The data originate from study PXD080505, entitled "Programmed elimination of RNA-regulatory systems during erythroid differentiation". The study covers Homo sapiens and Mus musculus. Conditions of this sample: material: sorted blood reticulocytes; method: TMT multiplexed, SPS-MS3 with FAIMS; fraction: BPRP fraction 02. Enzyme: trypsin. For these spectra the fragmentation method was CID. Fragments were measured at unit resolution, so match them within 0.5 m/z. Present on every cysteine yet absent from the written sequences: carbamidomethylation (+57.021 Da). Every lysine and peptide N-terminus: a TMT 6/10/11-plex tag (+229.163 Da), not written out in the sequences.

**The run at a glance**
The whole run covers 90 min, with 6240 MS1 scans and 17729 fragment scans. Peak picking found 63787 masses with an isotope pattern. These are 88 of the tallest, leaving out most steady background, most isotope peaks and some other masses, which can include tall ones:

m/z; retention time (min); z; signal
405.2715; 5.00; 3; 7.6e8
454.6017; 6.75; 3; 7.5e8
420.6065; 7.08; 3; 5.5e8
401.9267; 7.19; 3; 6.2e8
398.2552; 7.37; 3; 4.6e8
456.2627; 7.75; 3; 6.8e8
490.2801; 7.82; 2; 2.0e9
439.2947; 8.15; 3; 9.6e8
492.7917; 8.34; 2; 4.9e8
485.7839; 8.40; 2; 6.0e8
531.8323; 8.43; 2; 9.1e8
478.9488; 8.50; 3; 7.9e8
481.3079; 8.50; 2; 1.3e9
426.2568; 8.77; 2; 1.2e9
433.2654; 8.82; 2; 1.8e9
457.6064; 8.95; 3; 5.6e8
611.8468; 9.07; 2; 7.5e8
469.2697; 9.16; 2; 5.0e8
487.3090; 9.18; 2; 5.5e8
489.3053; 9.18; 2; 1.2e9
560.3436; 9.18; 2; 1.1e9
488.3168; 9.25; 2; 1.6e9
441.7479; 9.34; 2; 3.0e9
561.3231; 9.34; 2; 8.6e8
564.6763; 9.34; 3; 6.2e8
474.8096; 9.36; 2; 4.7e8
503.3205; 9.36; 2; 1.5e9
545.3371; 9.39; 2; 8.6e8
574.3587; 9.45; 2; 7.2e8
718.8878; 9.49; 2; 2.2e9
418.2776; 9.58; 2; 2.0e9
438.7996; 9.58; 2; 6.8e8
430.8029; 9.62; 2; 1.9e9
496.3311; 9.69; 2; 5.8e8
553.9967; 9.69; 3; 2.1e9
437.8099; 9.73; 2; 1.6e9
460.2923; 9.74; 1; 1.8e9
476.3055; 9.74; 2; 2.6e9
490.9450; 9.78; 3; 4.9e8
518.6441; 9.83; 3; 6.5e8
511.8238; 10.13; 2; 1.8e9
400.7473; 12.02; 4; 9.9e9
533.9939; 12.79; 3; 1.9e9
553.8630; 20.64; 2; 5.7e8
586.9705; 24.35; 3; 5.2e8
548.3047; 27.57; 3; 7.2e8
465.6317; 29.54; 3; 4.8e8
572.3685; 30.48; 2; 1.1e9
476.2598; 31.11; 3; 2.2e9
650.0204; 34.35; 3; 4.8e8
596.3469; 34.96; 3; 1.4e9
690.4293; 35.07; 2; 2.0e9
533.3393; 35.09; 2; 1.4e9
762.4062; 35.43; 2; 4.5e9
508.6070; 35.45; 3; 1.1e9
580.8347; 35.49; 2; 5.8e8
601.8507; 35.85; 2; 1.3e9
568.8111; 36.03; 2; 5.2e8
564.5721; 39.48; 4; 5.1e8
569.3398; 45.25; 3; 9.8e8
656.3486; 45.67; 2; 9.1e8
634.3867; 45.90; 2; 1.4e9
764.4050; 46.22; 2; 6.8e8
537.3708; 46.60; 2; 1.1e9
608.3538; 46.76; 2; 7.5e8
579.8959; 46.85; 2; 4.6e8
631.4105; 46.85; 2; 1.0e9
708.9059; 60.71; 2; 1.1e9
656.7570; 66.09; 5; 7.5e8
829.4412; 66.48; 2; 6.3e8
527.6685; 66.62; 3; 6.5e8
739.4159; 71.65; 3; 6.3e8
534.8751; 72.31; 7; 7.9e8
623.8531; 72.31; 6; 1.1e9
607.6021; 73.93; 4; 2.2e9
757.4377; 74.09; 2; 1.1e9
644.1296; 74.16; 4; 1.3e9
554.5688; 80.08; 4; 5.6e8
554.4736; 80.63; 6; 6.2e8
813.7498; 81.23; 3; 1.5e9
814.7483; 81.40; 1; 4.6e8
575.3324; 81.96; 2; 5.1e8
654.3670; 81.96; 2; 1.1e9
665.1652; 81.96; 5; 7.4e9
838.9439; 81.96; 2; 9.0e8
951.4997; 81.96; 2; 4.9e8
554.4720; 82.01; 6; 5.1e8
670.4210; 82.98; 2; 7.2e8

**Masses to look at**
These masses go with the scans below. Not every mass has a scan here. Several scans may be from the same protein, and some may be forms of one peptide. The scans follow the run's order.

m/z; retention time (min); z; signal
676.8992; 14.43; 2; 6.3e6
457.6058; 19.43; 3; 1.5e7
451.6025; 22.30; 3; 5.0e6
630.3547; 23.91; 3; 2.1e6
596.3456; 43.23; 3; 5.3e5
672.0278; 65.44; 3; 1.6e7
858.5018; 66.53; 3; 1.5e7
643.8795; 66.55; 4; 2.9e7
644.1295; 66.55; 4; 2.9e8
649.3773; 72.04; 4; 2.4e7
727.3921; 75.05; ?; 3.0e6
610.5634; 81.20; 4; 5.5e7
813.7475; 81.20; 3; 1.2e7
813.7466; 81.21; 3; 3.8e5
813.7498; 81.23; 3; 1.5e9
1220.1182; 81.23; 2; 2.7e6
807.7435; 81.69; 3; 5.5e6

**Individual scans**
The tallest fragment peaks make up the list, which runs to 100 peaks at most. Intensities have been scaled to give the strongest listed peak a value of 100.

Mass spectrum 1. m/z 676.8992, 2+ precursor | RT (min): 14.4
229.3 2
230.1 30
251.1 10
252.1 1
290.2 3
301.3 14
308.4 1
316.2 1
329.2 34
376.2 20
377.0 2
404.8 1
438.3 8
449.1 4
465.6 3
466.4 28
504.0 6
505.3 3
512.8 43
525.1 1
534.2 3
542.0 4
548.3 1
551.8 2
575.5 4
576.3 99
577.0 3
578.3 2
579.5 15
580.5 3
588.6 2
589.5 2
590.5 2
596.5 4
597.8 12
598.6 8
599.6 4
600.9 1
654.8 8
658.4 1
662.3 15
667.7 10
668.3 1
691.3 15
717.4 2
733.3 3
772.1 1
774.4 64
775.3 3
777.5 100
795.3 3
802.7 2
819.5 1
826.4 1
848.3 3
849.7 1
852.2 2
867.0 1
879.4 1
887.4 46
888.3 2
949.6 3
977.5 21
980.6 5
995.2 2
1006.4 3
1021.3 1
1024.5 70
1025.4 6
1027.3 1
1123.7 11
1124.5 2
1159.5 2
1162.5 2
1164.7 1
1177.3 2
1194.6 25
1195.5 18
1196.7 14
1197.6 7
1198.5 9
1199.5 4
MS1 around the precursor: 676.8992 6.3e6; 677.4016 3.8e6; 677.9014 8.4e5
Ion assignments:
y1 +K 376.2
y2 +E 505.3
y3 +A 576.3
y4 +D 691.3
y5 +T(-18.01) 774.4
y6 +L 887.4
y7 +H 1024.5
y7++ 512.8
b1 +V 329.2
b2 +H 466.4
b3 +L 579.5
b4 +T(-18.01) 662.3
b5 +D 777.5
b7 +AE 977.5
a1 301.3
a2 438.3
prec-H2O++ 667.7
y1 13C 377.0
b3 13C 580.5
y5 13C 775.3
y6 13C 888.3
y7 13C 1025.4
Proposed sequence: VHLT(-18.01)DAEK - very likely, 90%
Protein: Hemoglobin subunit beta-1 (Hbb-b1, P02088) (or a close relative)

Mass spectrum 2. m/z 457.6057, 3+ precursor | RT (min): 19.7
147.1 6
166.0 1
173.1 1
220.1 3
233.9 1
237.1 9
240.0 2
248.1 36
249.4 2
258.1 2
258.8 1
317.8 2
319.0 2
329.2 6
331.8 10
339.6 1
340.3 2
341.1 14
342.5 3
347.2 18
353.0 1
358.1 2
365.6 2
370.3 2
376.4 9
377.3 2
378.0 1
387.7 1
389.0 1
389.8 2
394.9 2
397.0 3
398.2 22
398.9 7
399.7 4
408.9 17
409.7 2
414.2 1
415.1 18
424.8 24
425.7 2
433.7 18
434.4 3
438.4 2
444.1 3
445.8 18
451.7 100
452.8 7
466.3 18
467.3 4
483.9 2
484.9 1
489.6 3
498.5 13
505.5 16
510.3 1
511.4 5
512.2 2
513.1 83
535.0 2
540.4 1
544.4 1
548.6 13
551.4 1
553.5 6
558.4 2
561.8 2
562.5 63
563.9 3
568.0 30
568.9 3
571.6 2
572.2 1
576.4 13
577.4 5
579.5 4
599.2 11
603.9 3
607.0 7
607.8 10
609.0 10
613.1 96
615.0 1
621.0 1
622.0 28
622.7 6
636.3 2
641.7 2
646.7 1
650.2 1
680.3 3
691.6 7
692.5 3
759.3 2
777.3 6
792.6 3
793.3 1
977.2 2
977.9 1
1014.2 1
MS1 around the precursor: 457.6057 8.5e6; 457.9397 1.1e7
Compared with scan 1, this peptide measures about 18.01 Da heavier. Recurring here: that scan's b1, b2, b3, y1, y2, y3 and y4. Moved by the same mass: scan 1's y5 to 792.6.
Ion assignments:
y1 +K 376.4
y2 +E 505.5
y3 +A 576.4
y4 +D 691.6
y5 +T 792.6
y5++ 397.0
b1 +V 329.2
b2 +H 466.3
b3 +L 579.5
b4++ +T 341.1
b5++ +D 398.2
b6++ +A 433.7
b7++ +E 498.5
y3-H2O 558.4
y7-H2O++ 513.1
b4-H2O++ 331.8
b6-H2O++ 424.8
prec-H2O+++ 451.7
y1 13C 377.3
b2 13C 467.3
y3 13C 577.4
y4 13C 692.5
Proposed sequence: VHLTDAEK - near certain, 99%
Protein: Hemoglobin subunit beta-1 (Hbb-b1, P02088) (or a close relative)

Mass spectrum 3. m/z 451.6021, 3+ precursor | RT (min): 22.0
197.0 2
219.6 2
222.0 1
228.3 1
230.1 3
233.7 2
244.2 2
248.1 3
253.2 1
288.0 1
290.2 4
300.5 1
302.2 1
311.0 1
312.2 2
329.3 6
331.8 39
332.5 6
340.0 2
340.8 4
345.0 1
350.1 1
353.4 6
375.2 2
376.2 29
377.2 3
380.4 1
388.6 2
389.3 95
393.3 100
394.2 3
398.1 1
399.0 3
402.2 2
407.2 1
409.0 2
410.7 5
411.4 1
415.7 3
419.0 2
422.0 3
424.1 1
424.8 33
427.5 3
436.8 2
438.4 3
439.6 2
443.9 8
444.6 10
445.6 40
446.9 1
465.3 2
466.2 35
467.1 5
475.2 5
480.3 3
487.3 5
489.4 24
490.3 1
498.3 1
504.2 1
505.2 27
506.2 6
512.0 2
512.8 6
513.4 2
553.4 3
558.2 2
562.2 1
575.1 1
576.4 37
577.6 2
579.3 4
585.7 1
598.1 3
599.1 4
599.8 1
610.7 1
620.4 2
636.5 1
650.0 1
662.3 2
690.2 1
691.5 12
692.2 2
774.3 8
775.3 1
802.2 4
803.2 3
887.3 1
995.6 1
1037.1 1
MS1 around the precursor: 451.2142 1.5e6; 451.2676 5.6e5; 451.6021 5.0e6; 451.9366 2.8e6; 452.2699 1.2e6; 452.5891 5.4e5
The same neutral mass as scan 1, at another charge, but 8 min later. Shared peaks include scan 1's b2, b3, y1, y2, y3, y4, y5 and y7++.
Ion assignments:
y1 +K 376.2
y2 +E 505.2
y3 +A 576.4
y4 +D 691.5
y5 +T(-18.01) 774.3
y6++ +L 444.6
y7++ +H 512.8
b1 +V 329.3
b2 +H 466.2
b3 +L 579.3
b4++ +T(-18.01) 331.8
b5++ +D 389.3
b6++ +A 424.8
b7++ +E 489.4
y2-H2O 487.3
prec-H2O+++ 445.6
y1 13C 377.2
b2 13C 467.1
y2 13C 506.2
y5 13C 775.3
Proposed sequence: VHLT(-18.01)DAEK - very likely, 85% / other - long shot, 15%
Protein: Hemoglobin subunit beta-1 (Hbb-b1, P02088) (or a close relative)

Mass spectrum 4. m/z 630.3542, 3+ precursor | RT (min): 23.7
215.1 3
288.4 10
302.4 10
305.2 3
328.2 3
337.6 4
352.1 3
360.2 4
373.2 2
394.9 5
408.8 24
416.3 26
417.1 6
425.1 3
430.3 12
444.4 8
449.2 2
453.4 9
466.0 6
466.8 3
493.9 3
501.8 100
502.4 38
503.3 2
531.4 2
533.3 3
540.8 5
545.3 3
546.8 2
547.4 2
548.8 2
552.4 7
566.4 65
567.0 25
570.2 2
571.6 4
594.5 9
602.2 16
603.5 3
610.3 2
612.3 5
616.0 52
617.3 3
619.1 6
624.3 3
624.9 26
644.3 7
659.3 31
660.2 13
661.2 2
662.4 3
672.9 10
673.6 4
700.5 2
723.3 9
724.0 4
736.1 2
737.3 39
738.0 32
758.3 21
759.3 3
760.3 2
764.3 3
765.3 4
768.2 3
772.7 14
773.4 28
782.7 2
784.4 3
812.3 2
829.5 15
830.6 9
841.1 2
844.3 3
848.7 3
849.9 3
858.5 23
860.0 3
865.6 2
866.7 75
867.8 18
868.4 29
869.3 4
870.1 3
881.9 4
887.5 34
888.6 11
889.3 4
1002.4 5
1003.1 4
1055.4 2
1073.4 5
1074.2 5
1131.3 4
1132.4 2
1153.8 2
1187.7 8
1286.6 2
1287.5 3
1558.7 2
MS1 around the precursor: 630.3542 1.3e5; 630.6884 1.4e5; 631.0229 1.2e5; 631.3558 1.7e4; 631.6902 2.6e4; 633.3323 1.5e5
Ion assignments:
y4 416.3
y7 +GGE 659.3
y8 +V 758.3
y10 +DE 1002.4
b6++ 566.4
b7++ +V 616.0
b8 +G 1287.5
b8++ 644.3
b9++ +G 672.9
b10++ +E 737.3
b11++ +A 773.4
b12++ +L 829.5
y2-NH3 215.1
y3-NH3 328.2
y9++ or b4++ 444.4
y10++ or b5++ 501.8
y6 or y12++ 602.2
y9 or b4 887.5
y4 13C 417.1
y7 13C 660.2
y8 13C 759.3
Proposed sequence: KVNSDEVGGEALGR - near certain, 99%
Protein: Hemoglobin subunit beta-1 (Hbb-b1, P02088) (or a close relative)

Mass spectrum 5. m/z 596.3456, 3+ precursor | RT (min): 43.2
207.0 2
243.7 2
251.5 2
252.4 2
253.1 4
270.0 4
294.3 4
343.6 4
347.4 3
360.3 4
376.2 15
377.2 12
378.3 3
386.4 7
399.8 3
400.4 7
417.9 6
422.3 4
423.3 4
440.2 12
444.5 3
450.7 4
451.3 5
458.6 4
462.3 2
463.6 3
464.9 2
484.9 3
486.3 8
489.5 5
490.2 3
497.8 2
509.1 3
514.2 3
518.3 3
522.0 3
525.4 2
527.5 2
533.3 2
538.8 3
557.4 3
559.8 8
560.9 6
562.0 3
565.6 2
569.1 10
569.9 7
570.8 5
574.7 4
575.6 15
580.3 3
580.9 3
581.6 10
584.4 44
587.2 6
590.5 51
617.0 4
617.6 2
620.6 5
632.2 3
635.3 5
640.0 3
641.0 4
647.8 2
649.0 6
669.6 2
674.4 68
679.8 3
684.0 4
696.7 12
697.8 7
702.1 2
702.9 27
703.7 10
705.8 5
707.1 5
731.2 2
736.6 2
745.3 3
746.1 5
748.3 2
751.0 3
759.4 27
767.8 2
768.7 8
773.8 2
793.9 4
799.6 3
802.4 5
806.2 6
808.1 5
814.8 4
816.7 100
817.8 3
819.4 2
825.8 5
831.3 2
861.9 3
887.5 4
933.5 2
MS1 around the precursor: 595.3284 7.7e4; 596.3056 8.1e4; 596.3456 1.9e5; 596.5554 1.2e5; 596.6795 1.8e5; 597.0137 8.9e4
Ion assignments:
y4 440.2
y8 887.5
b3 +KVI 799.6
b6++ +TAF 559.8
b8++ +ND 674.4
b9++ +G 702.9
b10++ +L 759.4
b11++ +N 816.7
prec-H2O+++ 590.5
Proposed sequence: KVITAFNDGLNH - near certain, 99%
Protein: Hemoglobin subunit beta-1 (Hbb-b1, P02088) (or a close relative)

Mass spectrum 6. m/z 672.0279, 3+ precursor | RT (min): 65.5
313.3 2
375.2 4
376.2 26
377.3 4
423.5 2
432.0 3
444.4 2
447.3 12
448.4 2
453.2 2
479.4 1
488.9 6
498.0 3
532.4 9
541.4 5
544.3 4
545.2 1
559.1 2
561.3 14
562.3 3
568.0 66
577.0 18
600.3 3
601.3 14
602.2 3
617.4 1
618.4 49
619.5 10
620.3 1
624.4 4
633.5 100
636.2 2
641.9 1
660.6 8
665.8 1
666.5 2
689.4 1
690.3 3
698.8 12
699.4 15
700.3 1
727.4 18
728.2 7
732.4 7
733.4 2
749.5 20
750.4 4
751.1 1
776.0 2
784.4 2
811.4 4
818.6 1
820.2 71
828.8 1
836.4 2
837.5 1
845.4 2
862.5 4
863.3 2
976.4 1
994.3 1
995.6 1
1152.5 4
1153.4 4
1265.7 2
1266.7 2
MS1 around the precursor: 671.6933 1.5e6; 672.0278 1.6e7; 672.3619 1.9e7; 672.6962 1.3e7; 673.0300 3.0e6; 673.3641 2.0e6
Ion assignments:
y1 +K 376.2
y2 +A 447.3
y3 +N 561.3
y4 +G 618.4
y6 +IM 862.5
y6++ 432.0
b8++ 498.0
b9++ +S 541.4
b10 +A 1152.5
b10++ 577.0
b12++ +IM 698.8
b13++ +G 727.4
b15++ +NA 820.2
y3-NH3 544.3
y4-H2O 600.3
y4-NH3 601.3
y6-NH3 845.4
b8-H2O++ 488.9
b9-H2O++ 532.4
b10-H2O++ 568.0
y11++ or b11++ 633.5
y5 or b5 749.5
y1 13C 377.3
y2 13C 448.4
y3-NH3 13C 545.2
y3 13C 562.3
y4-NH3 13C 602.2
y4 13C 619.5
y6 13C 863.3
Proposed sequence: SFGDLSSASAIMGNAK - near certain, 99%
Protein: Hemoglobin subunit beta-1 (Hbb-b1, P02088) (or a close relative)

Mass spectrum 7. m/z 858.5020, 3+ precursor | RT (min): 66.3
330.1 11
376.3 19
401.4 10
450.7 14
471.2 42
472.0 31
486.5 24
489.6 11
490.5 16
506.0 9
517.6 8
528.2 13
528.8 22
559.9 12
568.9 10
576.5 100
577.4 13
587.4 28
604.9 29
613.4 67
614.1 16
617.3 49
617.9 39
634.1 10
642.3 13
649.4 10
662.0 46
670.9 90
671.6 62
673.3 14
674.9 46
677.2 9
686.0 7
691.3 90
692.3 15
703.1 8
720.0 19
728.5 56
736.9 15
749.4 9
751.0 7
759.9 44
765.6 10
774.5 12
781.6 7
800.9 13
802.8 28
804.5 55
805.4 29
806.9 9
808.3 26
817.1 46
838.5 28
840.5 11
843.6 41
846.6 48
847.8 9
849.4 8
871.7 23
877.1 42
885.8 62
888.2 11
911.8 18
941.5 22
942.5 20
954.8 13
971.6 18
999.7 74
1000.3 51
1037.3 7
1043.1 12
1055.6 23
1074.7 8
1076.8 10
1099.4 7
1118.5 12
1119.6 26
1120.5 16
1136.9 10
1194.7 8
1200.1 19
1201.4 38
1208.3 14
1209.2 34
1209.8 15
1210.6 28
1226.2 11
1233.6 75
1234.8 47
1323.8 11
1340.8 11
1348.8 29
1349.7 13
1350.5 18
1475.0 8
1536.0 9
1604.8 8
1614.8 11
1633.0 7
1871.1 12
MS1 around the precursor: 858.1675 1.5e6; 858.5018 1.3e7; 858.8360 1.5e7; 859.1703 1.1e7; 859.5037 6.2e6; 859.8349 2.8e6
Compared with scan 5, this peptide measures about 786.47 Da heavier. The peaks in common include that scan's b6++, b8++, b10++ and b11++.
Ion assignments:
y1 +K 376.3
y3 +SL 576.5
y4 +D 691.3
y5 +L 804.5
y6 +H 941.5
y7 +N 1055.6
y7++ 528.2
y9++ +GL 613.4
y10 +D 1340.8
y10++ 670.9
y11++ +N(+0.98) 728.5
y14++ +TAF 888.2
b1 +K 587.4
b4++ +VIT 450.7
b5 +A 971.6
b5++ 486.5
b6 +F 1118.5
b6++ 559.9
b7 +N(+0.98) 1233.6
b7++ 617.3
b8 +D 1348.8
b8++ 674.9
b10++ +GL 759.9
b11 +N 1633.0
b11++ 817.1
b12++ +H 885.8
b14++ +LD 999.7
b15++ +S 1043.1
b16++ +L 1099.4
y4-H2O 673.3
y7-H2O 1037.3
b3-H2O 781.6
b10-H2O++ 751.0
b11-H2O 1614.8
y6++ or y2-H2O 471.2
y3 13C 577.4
y4 13C 692.3
y5 13C 805.4
b7 13C 1234.8
b8 13C 1349.7
Proposed sequence: KVITAFN(+0.98)DGLNHLDSLK - near certain, 99%
Protein: Hemoglobin subunit beta-1 (Hbb-b1, P02088) (or a close relative)

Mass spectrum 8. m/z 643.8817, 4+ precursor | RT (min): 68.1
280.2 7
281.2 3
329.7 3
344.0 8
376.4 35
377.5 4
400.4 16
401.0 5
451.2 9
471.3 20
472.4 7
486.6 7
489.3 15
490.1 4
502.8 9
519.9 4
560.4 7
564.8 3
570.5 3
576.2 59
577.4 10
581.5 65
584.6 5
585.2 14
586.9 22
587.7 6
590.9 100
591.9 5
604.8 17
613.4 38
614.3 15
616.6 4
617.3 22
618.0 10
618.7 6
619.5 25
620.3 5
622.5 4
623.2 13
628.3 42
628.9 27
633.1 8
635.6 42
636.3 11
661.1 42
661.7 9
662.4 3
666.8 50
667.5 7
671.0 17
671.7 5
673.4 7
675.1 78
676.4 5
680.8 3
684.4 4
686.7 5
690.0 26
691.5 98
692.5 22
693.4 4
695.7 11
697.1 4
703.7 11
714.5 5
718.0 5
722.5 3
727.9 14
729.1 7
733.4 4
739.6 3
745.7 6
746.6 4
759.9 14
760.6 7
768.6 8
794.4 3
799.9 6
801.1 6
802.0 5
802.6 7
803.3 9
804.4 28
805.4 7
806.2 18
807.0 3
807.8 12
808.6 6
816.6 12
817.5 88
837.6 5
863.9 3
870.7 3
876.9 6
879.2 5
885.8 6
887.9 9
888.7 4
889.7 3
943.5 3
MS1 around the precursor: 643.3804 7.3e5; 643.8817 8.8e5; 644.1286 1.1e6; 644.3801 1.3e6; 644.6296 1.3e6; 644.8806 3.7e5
Against scan 7, this peptide measures about 0.99 Da lighter. The peaks in common include that scan's b11++, y1, y3, y4, y5, y9++, y10++ and y14++.
Ion assignments:
y1 +K 376.4
y2 +L 489.3
y3 +S 576.2
y4 +D 691.5
y5 +L 804.4
y8++ +LNH 585.2
y9++ +G 613.4
y10++ +D 671.0
y11++ +N 727.9
y14++ +TAF 887.9
b3++ +KVI 400.4
b10++ 759.9
b11++ +N 816.6
b13+++ +HL 628.3
b14+++ +D 666.8
b15+++ +S 695.7
y2-H2O or y6++ 471.3
y1 13C 377.5
y3 13C 577.4
y4 13C 692.5
y5 13C 805.4
Proposed sequence: KVITAFNDGLNHLDSLK - near certain, 99%
Protein: Hemoglobin subunit beta-1 (Hbb-b1, P02088) (or a close relative)

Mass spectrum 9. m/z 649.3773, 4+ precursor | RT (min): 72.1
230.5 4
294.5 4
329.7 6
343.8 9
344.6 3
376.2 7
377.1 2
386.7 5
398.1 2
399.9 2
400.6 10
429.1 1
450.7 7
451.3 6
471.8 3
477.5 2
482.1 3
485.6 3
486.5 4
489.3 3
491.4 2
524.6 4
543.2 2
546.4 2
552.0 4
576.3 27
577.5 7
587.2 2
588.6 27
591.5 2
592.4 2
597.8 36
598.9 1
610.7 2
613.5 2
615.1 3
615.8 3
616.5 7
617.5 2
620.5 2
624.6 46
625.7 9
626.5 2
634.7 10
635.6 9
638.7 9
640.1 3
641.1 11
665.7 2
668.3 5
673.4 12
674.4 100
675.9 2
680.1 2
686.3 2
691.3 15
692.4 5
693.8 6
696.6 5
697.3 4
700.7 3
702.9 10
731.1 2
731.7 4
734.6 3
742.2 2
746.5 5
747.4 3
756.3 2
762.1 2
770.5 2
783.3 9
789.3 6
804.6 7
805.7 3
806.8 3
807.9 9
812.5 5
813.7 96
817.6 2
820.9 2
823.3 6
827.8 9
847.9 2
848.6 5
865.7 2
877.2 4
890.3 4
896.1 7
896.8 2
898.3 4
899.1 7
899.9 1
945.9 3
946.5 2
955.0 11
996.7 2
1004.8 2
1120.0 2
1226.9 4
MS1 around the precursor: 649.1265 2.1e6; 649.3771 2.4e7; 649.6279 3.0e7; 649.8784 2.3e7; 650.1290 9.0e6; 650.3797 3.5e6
Ion assignments: nothing assigned
Proposed sequence: none found

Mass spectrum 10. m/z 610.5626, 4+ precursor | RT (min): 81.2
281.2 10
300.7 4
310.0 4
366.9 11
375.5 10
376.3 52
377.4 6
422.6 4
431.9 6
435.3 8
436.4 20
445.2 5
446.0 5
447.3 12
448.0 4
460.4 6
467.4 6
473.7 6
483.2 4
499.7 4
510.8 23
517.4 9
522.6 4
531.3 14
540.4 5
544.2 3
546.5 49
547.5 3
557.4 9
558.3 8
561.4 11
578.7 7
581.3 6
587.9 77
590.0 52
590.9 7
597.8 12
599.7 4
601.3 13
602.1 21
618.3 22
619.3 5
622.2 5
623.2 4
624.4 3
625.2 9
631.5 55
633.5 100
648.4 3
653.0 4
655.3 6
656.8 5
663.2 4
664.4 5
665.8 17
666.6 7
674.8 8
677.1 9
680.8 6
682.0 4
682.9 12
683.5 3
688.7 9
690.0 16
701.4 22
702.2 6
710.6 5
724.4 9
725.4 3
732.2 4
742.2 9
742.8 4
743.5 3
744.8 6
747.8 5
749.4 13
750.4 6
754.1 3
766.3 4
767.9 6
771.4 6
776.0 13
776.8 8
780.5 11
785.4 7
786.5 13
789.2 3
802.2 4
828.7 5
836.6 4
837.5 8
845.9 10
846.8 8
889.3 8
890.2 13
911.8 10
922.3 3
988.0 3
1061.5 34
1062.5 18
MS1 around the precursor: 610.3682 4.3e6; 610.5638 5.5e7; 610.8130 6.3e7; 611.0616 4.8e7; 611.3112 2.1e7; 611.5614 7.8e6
Against scan 6, the neutral mass is about 425.16 Da heavier. Recurring here: scan 6's y1, y2, y3 and y4.
Ion assignments:
y1 +K 376.3
y2 +A 447.3
y3 +N 561.4
y3++ 281.2
y4 +G 618.3
y5 +M 749.4
y8++ +SAI 510.8
y9++ +A 546.5
y10++ +S 590.0
y11++ +S 633.5
y12++ +L 690.0
y14++ +GD 776.0
b2 +YF 540.4
b3 +D 655.3
b5 +SF 889.3
b7 +GD 1061.5
b8++ +L 587.9
b9++ +S 631.5
b14++ 845.9
y4-NH3 601.3
b4-H2O 724.4
b10-H2O++ 665.8
b11-H2O++ 701.4
b13-H2O++ 780.5
y1 13C 377.4
y4 13C 619.3
b4-H2O 13C 725.4
y5 13C 750.4
b7 13C 1062.5
Proposed sequence: YFDSFGDLSSASAIMGNAK - near certain, 99%
Protein: Hemoglobin subunit beta-1 (Hbb-b1, P02088) (or a close relative)

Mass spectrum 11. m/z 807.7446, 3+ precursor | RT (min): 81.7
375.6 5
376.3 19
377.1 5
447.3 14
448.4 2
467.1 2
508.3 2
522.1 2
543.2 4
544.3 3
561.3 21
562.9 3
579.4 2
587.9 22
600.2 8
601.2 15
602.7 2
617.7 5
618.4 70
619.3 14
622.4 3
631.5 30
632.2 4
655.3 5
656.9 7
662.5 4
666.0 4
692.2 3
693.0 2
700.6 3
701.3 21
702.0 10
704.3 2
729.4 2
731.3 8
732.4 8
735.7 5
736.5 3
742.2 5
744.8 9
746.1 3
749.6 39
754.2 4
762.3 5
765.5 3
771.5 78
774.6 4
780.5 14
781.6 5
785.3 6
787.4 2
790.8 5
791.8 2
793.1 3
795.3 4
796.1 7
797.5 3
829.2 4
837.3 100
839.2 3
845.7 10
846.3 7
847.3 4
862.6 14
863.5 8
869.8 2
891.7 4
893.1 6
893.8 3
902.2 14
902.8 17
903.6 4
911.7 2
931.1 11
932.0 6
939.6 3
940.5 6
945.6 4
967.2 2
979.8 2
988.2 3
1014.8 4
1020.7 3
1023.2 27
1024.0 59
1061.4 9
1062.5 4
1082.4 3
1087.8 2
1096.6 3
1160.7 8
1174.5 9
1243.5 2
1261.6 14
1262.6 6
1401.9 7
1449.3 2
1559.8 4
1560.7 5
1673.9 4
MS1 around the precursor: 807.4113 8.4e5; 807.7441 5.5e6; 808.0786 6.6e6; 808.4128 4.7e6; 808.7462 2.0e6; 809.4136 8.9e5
Relative to scan 10, this peptide measures about 18.01 Da lighter. Shared peaks include that scan's b7, b8++, b9++, y1, y2, y3, y4 and y5. Moved by the same mass, divided by the ion's charge: scan 10's b14++ to 837.3.
Ion assignments:
y1 +K 376.3
y2 +A 447.3
y3 +N 561.3
y4 +G 618.4
y5 +M 749.6
y6 +I 862.6
y8 +SA 1020.7
y10 +S(-18.01)A 1160.7
b3 +YFD 655.3
b7 1061.4
b8 +L 1174.5
b8++ 587.9
b9 +S 1261.6
b9++ 631.5
b11++ +S(-18.01)A 701.3
b12++ +S 744.8
b13 +A 1559.8
b13++ 780.5
b14++ +I 837.3
b15++ +M 902.8
b16++ +G 931.1
b18++ +NA 1023.2
y4-NH3 601.2
b13-H2O++ 771.5
y1 13C 377.1
y2 13C 448.4
y4 13C 619.3
y6 13C 863.5
b7 13C 1062.5
b9 13C 1262.6
b13 13C 1560.7
Proposed sequence: YFDSFGDLSS(-18.01)ASAIMGNAK - likely, 80% / YFDSFGDLS(-18.01)SASAIMGNAK - long shot, 5%
Protein: Hemoglobin subunit beta-1 (Hbb-b1, P02088) (or a close relative)

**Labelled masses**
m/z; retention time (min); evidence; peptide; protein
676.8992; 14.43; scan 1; VHLT(-18.01)DAEK; Hbb-b1 (or a close relative)
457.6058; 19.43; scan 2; VHLTDAEK; Hbb-b1 (or a close relative)
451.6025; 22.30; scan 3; VHLT(-18.01)DAEK; Hbb-b1 (or a close relative)
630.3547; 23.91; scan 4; KVNSDEVGGEALGR; Hbb-b1 (or a close relative)
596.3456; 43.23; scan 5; KVITAFNDGLNH; Hbb-b1 (or a close relative)
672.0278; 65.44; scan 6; SFGDLSSASAIMGNAK; Hbb-b1 (or a close relative)
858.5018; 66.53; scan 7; KVITAFN(+0.98)DGLNHLDSLK; Hbb-b1 (or a close relative)
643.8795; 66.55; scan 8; KVITAFNDGLNHLDSLK; Hbb-b1 (or a close relative)
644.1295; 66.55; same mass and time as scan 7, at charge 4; KVITAFN(+0.98)DGLNHLDSLK; Hbb-b1 (or a close relative)
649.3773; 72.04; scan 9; unknown; -
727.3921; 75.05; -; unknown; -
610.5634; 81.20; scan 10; YFDSFGDLSSASAIMGNAK; Hbb-b1 (or a close relative)
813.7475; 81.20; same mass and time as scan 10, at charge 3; YFDSFGDLSSASAIMGNAK; Hbb-b1 (or a close relative)
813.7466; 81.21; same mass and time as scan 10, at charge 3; YFDSFGDLSSASAIMGNAK; Hbb-b1 (or a close relative)
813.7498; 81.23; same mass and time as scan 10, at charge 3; YFDSFGDLSSASAIMGNAK; Hbb-b1 (or a close relative)
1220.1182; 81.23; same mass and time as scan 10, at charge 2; YFDSFGDLSSASAIMGNAK; Hbb-b1 (or a close relative)
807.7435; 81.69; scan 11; YFDSFGDLSS(-18.01)ASAIMGNAK (site uncertain); Hbb-b1 (or a close relative)

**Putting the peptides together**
- Scans 1, 2, 3, 4, 5, 6, 7, 8, 10 and 11: 6 peptides of Hemoglobin subunit beta-1 (Hbb-b1, P02088). These scans cover residues 2-9, 18-31, 42-60 and 67-83 of its 147 residues. 1 of the peptides could also come from a close relative.